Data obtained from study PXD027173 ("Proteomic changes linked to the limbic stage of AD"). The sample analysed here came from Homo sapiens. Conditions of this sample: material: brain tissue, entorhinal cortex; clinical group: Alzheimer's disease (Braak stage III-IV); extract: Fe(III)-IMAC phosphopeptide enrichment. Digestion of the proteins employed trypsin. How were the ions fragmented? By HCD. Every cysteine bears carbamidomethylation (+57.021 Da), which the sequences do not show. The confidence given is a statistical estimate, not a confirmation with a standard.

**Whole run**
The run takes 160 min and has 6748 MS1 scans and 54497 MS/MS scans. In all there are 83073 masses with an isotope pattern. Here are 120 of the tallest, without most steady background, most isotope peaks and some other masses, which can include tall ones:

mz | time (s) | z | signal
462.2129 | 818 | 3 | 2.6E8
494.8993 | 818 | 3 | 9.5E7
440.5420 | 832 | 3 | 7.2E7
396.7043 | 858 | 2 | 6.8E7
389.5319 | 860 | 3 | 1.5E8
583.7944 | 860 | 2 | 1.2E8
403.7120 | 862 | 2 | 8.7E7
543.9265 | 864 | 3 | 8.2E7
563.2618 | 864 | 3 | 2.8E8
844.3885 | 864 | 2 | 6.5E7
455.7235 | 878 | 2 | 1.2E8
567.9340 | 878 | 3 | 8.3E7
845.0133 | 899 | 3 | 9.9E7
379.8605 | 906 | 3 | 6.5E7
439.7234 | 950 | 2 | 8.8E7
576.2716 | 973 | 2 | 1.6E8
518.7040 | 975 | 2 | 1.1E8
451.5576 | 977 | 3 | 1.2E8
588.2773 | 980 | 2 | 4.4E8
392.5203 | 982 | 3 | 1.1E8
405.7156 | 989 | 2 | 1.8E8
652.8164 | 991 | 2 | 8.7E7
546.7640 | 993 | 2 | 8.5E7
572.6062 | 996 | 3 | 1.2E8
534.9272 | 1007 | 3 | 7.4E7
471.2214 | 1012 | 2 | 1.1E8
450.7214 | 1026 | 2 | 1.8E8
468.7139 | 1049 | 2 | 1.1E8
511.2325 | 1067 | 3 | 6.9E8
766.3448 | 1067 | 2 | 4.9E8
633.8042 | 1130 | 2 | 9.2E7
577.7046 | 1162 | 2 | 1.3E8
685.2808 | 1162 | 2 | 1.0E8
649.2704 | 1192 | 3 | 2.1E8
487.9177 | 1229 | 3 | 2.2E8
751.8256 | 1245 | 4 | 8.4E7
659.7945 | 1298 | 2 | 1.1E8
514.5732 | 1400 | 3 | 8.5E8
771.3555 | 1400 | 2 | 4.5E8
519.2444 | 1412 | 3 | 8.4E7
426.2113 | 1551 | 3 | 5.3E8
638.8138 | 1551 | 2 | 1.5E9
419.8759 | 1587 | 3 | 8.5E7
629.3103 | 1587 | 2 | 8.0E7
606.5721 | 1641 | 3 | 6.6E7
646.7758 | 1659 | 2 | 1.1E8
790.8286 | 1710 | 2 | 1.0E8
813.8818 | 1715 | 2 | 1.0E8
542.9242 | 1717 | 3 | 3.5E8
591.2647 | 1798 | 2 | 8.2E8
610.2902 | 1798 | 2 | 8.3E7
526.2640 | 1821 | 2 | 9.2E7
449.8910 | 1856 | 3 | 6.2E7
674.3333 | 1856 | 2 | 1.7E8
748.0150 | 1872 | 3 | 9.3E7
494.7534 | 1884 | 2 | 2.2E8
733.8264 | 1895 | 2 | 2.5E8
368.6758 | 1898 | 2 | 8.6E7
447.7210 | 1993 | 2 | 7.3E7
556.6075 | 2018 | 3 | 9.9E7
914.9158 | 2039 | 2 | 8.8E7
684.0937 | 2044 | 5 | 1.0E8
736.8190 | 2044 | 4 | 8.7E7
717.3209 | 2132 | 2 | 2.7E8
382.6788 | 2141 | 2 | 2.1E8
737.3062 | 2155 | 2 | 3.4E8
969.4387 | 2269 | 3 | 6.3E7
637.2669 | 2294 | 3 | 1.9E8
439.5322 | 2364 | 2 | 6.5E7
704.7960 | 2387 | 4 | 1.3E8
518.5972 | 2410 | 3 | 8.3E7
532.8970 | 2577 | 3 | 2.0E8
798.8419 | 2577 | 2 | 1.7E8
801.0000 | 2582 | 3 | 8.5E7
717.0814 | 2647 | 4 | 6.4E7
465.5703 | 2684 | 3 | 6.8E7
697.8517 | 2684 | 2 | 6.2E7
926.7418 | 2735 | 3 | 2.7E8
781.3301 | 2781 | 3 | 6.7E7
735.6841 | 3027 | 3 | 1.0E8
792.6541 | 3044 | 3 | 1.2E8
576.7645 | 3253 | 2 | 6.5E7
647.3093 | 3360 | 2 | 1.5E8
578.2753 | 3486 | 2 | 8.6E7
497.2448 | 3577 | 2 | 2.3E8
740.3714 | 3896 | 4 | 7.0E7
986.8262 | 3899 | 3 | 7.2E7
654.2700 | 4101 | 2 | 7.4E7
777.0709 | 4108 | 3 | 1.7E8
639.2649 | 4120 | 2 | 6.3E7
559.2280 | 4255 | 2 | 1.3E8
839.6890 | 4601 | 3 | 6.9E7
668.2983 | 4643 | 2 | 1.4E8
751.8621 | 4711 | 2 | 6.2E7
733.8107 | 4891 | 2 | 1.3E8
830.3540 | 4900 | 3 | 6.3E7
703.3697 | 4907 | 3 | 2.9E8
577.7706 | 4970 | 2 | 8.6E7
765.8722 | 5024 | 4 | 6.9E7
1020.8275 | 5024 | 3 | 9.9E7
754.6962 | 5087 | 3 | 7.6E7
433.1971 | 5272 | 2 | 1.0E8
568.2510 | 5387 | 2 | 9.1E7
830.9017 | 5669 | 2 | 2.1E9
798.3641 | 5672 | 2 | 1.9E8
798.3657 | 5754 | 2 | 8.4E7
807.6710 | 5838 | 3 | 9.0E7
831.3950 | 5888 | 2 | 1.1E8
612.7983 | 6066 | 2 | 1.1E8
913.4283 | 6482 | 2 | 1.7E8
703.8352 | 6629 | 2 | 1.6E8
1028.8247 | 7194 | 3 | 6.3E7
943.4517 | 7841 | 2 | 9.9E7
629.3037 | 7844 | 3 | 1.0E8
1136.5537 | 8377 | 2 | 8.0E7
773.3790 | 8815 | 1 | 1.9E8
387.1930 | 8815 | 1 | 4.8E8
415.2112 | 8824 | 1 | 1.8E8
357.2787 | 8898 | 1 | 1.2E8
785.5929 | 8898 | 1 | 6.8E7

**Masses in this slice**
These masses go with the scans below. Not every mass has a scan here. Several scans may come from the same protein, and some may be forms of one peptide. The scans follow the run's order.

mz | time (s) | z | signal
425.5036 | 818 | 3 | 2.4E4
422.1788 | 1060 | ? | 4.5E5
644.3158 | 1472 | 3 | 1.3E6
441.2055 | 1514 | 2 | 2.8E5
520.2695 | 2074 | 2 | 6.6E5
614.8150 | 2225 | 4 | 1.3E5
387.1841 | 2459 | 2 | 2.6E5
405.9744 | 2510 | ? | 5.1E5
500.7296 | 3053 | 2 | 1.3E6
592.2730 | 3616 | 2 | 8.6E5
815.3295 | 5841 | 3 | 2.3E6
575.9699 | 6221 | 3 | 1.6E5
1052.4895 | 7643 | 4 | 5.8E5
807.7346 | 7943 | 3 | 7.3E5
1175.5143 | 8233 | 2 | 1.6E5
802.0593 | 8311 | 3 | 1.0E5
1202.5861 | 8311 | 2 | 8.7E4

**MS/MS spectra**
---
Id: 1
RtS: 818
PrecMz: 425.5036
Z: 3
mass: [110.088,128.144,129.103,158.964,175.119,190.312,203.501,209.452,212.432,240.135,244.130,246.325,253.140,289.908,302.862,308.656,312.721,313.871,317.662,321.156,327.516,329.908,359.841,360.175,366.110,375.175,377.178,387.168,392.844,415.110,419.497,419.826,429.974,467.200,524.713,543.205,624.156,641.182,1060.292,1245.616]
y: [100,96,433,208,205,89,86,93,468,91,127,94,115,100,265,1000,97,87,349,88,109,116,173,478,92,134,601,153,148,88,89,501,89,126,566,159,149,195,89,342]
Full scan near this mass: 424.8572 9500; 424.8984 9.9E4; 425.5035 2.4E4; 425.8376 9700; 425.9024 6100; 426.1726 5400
Candidates, best first: {"KDS[Phospho]DDEKSDR": "high"}
Fragment assignments: y5-H2O++ 308.656 | y3+ 377.178 | y9-H3PO4++ 524.713 | precursor-NH3+++ 419.826 | y5++ 317.662 | y1+ 175.119 | b5+ 641.182 | b5-H3PO4+ 543.205 | b5-NH3+ 624.156 | precursor-H3PO4+++ 392.844 | y6++ 375.175 | b2+ 244.130 | y8-H3PO4++ 467.200 | y4++ 253.140 | precursor-H2O+++ 419.497

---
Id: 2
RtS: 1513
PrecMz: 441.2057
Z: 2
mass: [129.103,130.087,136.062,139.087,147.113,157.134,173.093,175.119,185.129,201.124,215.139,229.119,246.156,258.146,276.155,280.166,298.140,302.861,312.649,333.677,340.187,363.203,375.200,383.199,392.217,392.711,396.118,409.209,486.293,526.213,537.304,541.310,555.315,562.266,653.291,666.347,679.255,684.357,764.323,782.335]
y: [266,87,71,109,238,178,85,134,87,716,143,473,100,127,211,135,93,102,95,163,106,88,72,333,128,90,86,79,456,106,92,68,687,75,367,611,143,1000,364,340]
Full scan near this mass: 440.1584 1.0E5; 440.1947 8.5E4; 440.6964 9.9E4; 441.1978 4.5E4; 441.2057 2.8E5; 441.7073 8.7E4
Candidates, best first: {"VES[Phospho]PLEK": "high"}
Fragment assignments: y6-H3PO4+ 684.357 | a2+ 201.124 | y5-H3PO4+ 555.315 | b2+ 229.119 | y4+ 486.293 | y5+ 653.291 | y6-H2O+ 764.323 | y6+ 782.335 | y1-H2O+ 129.103 | y1+ 147.113 | y2+ 276.155 | precursor-H3PO4++ 392.217 | y2-H2O+ 258.146 | int PLE 340.187 | b3-H3PO4+ 298.140 | y1-NH3+ 130.087 | b3+ 396.118

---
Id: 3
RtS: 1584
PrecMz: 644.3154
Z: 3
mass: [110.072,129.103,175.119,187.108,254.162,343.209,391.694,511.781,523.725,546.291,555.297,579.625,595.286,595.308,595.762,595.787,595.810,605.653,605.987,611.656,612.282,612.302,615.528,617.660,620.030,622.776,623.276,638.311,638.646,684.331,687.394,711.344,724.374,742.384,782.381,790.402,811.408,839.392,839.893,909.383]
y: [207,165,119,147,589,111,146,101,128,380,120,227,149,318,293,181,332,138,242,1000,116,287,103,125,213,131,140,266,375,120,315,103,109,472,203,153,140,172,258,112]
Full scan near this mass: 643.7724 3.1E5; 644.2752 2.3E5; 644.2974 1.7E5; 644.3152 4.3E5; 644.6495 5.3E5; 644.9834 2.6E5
Candidates, best first: {"PRPPPAAPTHS[Phospho]PSQSPAR": "fairly high"}
Fragment assignments: precursor-H3PO4+++ 611.656 | b2+ 254.162 | y7+ 742.384 | b11-H3PO4++ 546.291 | precursor-NH3+++ 638.646 | b7+ 687.394 | precursor-H2O+++ 638.311 | y16++ isotope 839.893 | immonium H 110.072 | b11++ isotope 595.787 | y16++ 839.392 | y16-H3PO4++ 790.402 | b11++ 595.286 | y11++ isotope 623.276 | y8-H3PO4+ 811.408 | y11++ 622.776 | y9++ 523.725 | y1+ 175.119 | y8+ 909.383 | y3+ 343.209 | y7-H2O+ 724.374 | b10++ 511.781

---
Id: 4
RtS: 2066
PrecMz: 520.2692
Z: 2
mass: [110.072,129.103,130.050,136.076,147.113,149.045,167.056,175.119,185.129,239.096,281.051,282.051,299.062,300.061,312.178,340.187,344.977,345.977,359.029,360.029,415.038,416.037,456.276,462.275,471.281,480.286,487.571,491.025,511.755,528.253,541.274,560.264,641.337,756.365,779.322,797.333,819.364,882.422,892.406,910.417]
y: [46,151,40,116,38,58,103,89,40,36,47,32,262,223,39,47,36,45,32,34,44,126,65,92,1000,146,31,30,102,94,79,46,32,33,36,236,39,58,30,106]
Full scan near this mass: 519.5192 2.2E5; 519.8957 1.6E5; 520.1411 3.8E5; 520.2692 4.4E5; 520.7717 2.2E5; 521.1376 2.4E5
Candidates, best first: {"RSS[Phospho]ELLVR": "very low", "RS[Phospho]SELLVR": "very low"}
Fragment assignments for the leading candidate: precursor-H3PO4++ 471.281 | precursor-NH3++ 511.755 | y1+ 175.119

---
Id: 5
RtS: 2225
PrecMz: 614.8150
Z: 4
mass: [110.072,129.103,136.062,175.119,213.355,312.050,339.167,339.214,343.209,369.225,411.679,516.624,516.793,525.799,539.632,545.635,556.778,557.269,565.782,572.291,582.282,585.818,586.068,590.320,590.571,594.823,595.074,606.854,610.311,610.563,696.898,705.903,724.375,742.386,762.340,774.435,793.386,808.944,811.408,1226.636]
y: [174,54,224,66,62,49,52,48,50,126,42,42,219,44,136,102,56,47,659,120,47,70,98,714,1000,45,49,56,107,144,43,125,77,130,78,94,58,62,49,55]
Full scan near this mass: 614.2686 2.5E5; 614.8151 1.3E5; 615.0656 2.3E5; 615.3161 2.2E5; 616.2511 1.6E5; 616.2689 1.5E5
Against scan 3, this peptide measures about 525.31 Da heavier. Shared peaks include scan 3's y1+, y3+ and y7+. Moved by the same mass, divided by the ion's charge: that scan's b10++ to 774.435 (b15++ here).
Candidates, best first: {"AQGIRPRPPPAAPTHS[Phospho]PSQSPAR": "medium", "AQGIRPRPPPAAPTHSPSQS[Phospho]PAR": "very low"}
Fragment assignments for the leading candidate: precursor-H3PO4++++ isotope 590.571 | precursor-H3PO4++++ 590.320 | immonium H 110.072 | precursor-NH3++++ 610.563 | y7+ 742.386 | b14++ 705.903 | b16+++ 572.291 | precursor-H2O++++ 610.311 | b15++ 774.435 | y7-H2O+ 724.375 | y1+ 175.119 | b16-H3PO4++ 808.944 | b12++ 606.854 | y3+ 343.209 | y8-H3PO4+ 811.408 | b14-H2O++ 696.898 | b15+++ 516.624

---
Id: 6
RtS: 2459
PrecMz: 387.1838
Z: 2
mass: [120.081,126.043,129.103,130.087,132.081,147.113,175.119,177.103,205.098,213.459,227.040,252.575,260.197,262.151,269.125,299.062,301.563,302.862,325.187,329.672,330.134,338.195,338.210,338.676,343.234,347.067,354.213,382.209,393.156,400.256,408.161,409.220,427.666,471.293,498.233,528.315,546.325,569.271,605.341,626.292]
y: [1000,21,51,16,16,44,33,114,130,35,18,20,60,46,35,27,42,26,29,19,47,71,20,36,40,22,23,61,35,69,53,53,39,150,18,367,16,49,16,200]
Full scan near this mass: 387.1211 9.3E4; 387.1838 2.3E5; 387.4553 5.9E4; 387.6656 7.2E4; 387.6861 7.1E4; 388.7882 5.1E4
Candidates, best first: {"FGAGT[Phospho]LK": "high"}
Fragment assignments: immonium F 120.081 | y6-H3PO4+ 528.315 | y6+ 626.292 | y5-H3PO4+ 471.293 | b2+ 205.098 | a2+ 177.103 | precursor-H3PO4++ 338.195 | y4-H3PO4+ 400.256 | y2+ 260.197 | y1-H2O+ 129.103 | y5+ 569.271 | y1+ 147.113 | y3-H3PO4+ 343.234 | y4+ 498.233 | y1-NH3+ 130.087

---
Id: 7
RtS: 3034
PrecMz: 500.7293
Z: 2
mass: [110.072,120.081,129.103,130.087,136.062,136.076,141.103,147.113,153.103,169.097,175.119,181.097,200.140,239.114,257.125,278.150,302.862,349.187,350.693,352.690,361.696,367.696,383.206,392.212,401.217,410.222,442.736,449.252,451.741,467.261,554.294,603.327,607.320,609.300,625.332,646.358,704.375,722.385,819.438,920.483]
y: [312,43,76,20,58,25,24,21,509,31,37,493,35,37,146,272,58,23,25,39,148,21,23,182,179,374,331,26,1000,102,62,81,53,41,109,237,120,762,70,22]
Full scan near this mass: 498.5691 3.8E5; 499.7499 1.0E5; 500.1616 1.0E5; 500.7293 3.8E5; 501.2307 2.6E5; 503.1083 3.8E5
Candidates, best first: {"T[Phospho]PPASPLHT": "high"}
Fragment assignments: precursor-H3PO4++ 451.741 | y7+ 722.385 | b2-H3PO4+ 181.097 | y8++ 410.222 | immonium H 110.072 | b3-H3PO4+ 278.150 | b7-H3PO4+ 646.358 | b8-H3PO4++ 392.212 | y8-H2O++ 401.217 | y7++ 361.696 | y2+ 257.125 | y7-H2O+ 704.375 | y6+ 625.332 | y4+ 467.261 | int PASPLH 603.327 | y8+ 819.438 | y5+ 554.294 | y6-H2O+ 607.320 | y7-H2O++ 352.690 | y2-H2O+ 239.114 | int PA 169.097 | y4-H2O+ 449.252 | int PA-CO 141.103 | b4-H3PO4+ 349.187

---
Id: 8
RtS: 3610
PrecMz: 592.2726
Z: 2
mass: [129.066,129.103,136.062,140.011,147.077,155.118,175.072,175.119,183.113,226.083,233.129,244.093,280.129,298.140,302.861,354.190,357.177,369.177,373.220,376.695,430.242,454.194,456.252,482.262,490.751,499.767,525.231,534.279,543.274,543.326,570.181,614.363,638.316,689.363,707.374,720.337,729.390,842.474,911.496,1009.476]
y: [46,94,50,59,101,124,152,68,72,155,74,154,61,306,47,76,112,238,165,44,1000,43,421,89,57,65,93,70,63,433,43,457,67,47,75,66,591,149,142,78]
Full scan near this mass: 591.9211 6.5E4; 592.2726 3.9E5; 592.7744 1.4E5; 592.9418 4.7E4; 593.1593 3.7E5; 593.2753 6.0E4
Candidates, best first: {"SSS[Phospho]LDALGPTR": "high"}
Fragment assignments: y4+ 430.242 | y7+ 729.390 | y6+ 614.363 | y5+ 543.326 | y9-H3PO4++ 456.252 | y3+ 373.220 | b3-H3PO4+ 244.093 | b2+ 175.072 | y8+ 842.474 | y9-H3PO4+ 911.496 | b4-H3PO4+ 357.177 | a2+ 147.077 | y9+ 1009.476 | y1+ 175.119 | y10-H3PO4++ 499.767 | b5+ 570.181

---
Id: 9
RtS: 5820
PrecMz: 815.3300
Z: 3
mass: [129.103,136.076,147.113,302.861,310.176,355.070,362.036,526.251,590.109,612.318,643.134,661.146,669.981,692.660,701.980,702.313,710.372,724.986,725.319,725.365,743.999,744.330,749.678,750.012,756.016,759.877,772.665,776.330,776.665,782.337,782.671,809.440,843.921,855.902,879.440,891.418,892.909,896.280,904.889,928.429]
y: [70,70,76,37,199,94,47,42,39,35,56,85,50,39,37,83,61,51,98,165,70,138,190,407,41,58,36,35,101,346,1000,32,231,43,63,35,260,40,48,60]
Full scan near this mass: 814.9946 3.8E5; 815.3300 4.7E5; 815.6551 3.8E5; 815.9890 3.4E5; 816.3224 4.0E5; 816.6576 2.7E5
Candidates, best first: no confident match

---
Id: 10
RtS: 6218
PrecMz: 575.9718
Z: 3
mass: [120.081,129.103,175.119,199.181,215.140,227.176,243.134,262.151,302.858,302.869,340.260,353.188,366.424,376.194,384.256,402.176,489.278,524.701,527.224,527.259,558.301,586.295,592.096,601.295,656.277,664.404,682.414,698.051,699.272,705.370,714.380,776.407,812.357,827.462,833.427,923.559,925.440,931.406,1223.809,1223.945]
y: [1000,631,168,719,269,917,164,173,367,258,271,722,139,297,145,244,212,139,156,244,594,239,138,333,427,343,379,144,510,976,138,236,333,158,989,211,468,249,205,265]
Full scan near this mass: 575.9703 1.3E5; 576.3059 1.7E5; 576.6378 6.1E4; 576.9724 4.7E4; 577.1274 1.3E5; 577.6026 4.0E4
Candidates, best first: {"LEKPLTIGAFS[Phospho]LNSR": "high"}
Fragment assignments: immonium F 120.081 | y8-H3PO4+ 833.427 | y6-H3PO4+ 705.370 | y6-H3PO4++ 353.188 | y5-H3PO4+ 558.301 | y5+ 656.277 | b6+ 682.414 | b6-H2O+ 664.404 | y3+ 376.194 | a2+ 215.140 | y8+ 931.406 | y6++ 402.176 | y4+ 489.278 | b9+ 923.559 | y2+ 262.151 | y1+ 175.119 | b2+ 243.134

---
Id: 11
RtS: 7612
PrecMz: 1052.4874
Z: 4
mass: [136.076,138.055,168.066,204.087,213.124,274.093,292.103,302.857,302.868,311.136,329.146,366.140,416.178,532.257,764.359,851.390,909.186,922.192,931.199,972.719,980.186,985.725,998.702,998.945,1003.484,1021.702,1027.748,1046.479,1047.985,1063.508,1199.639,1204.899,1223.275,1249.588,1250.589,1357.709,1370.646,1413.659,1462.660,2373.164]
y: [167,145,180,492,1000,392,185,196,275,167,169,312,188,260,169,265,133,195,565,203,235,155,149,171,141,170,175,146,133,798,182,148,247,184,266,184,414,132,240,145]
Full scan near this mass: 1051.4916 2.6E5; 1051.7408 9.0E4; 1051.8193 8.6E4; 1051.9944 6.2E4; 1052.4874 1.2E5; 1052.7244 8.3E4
Candidates, best first: no confident match

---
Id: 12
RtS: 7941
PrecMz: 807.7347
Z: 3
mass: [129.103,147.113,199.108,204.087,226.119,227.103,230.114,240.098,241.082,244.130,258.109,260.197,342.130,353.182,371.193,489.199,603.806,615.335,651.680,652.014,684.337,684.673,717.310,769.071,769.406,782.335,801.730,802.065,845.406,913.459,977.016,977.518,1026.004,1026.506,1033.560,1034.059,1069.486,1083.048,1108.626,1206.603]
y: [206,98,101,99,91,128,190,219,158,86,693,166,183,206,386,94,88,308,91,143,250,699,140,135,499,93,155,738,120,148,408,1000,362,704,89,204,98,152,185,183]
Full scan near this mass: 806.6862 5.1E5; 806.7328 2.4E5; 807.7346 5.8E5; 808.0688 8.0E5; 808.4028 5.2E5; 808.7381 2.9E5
Candidates, best first: {"QEIPEDFLDKPTLLS[Phospho]PEELK": "fairly high"}
Fragment assignments: precursor-NH3+++ 802.065 | y17++ isotope 1026.506 | b2+ 258.109 | y17-H3PO4++ 977.016 | b3+ 371.193 | y17++ 1026.004 | y5+ 615.335 | y17+++ 684.337 | b2-H2O+ 240.098 | b3-H2O+ 353.182 | y1-H2O+ 129.103 | y18-H3PO4++ isotope 1034.059 | a2+ 230.114 | y10-H3PO4+ 1108.626 | int PED 342.130 | y10+ 1206.603 | y2+ 260.197 | b2-NH3+ 241.082 | precursor-H2O+++ 801.730 | int PEDFLD 717.310 | int PE 227.103 | int PT 199.108 | y1+ 147.113 | b9-H2O+ 1069.486 | int PEDF 489.199 | y6+ 782.335 | y18-H3PO4++ 1033.560 | y10++ 603.806 | int DK 244.130

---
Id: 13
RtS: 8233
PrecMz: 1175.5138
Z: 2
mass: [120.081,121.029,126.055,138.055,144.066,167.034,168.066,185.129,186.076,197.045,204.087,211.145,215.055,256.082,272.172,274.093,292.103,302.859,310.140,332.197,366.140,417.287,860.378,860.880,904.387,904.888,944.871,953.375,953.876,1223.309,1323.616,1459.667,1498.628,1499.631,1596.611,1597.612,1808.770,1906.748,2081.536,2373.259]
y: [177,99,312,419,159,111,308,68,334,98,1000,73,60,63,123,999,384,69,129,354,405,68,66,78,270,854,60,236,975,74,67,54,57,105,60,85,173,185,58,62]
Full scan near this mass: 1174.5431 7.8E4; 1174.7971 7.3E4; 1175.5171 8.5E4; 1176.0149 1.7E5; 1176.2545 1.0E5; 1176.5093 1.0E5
Candidates, best first: {"LAFLPPDPTYTLMCDES[Phospho]GSR": "very low", "LAFLPPDPTYTLMCDESGS[Phospho]R": "very low"}
Fragment assignments for the leading candidate: b3+ 332.197 | y16-H3PO4++ 904.387 | y16++ 953.375 | immonium F 120.081 | y13+ isotope 1597.612 | b2+ 185.129 | y16-NH3++ 944.871 | y13+ 1596.611 | y13-H3PO4+ 1498.628

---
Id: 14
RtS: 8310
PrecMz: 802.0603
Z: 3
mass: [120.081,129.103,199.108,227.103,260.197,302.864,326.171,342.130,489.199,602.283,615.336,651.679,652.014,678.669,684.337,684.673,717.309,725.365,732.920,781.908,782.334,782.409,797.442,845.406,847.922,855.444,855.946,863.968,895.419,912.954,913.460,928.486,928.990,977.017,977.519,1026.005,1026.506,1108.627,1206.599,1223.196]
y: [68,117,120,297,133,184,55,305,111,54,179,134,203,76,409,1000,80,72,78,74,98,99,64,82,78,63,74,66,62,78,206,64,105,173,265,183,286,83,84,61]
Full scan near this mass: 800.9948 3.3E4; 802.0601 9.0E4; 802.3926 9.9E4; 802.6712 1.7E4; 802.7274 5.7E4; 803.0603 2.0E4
Compared with scan 12, this peptide measures about 17.02 Da lighter. Shared peaks include scan 12's y2+, y5+, y6+, y10+, y17++ and y17+++.
Candidates, best first: {"[Gln->pyro-Glu]-QEIPEDFLDKPTLLS[Phospho]PEELK": "high"}
Fragment assignments: y17+++ 684.337 | int PED 342.130 | y17++ isotope 1026.506 | y17-H3PO4++ isotope 977.519 | y17++ 1026.005 | y5+ 615.336 | y17-H3PO4++ 977.017 | y2+ 260.197 | y1-H2O+ 129.103 | int PEDF 489.199 | y16-H3PO4++ isotope 928.990 | y13++ isotope 782.409 | y6+ 782.334 | y10+ 1206.599 | y10-H3PO4+ 1108.627 | int PEDFLD 717.309 | y15++ 912.954 | y13-H3PO4++ 732.920 | y13++ 781.908 | y14++ isotope 855.946 | y12++ 725.365 | immonium F 120.081 | y15-H3PO4++ 863.968 | y16-H3PO4++ 928.486 | y7-H3PO4+ 797.442 | y14++ 855.444 | y7+ 895.419 | a3+ 326.171 | int PEDFL 602.283

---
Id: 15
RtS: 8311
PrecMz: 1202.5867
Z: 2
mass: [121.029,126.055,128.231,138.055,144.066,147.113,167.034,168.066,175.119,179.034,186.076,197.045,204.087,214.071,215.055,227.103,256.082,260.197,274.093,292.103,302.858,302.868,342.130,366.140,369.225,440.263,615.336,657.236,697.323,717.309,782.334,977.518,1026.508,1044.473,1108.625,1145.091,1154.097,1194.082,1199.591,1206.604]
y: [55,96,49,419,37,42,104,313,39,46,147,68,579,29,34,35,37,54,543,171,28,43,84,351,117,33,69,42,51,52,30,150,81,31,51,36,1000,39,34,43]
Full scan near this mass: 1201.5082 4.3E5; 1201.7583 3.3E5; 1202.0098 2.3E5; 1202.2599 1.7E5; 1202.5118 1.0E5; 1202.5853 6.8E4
Same neutral mass as scan 14, in a different charge state and at about the same time. The peaks in common include scan 14's y2+, y5+, y6+ and y10+.
Candidates, best first: {"[Gln->pyro-Glu]-QEIPEDFLDKPTLLS[Phospho]PEELK": "fairly high"}
Fragment assignments: y5+ 615.336 | y2+ 260.197 | y10-H3PO4+ 1108.625 | y10+ 1206.604 | y1+ 147.113 | precursor-NH3++ 1194.082 | y6+ 782.334

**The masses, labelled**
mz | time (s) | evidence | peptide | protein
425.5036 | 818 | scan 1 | KDS[Phospho]DDEKSDR | GAPVD1
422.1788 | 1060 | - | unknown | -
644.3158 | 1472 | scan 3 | PRPPPAAPTHS[Phospho]PSQSPAR | CPNE5
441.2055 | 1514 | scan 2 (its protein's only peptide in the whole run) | VES[Phospho]PLEK | PLPPR5 (rests on one peptide)
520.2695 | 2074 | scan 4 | RSS[Phospho]ELLVR (only a guess) | KLC4, if the peptide is right
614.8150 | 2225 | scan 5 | AQGIRPRPPPAAPTHS[Phospho]PSQSPAR (site uncertain) | CPNE5
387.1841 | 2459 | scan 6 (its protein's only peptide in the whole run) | FGAGT[Phospho]LK | RABL3 (rests on one peptide)
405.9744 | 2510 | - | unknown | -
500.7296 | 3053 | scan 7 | T[Phospho]PPASPLHT | CPNE5
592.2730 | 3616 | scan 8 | SSS[Phospho]LDALGPTR | C1orf198
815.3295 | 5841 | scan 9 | unknown | -
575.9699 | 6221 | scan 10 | LEKPLTIGAFS[Phospho]LNSR | CPNE5
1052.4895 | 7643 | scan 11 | unknown | -
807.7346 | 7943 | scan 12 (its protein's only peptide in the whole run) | QEIPEDFLDKPTLLS[Phospho]PEELK | RNF146 (rests on one peptide)
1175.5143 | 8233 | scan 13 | LAFLPPDPTYTLMCDES[Phospho]GSR (only a guess) | ABHD17B, if the peptide is right
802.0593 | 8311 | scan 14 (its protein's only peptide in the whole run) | [Gln->pyro-Glu]-QEIPEDFLDKPTLLS[Phospho]PEELK | RNF146 (rests on one peptide)
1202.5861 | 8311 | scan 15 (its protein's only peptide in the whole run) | [Gln->pyro-Glu]-QEIPEDFLDKPTLLS[Phospho]PEELK | RNF146 (rests on one peptide)

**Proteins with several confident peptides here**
- Scans 3, 5, 7 and 10: 4 peptides of Copine-5 (CPNE5, Q9HCH3). These scans cover residues 130-144 and 560-591 of its 593 residues.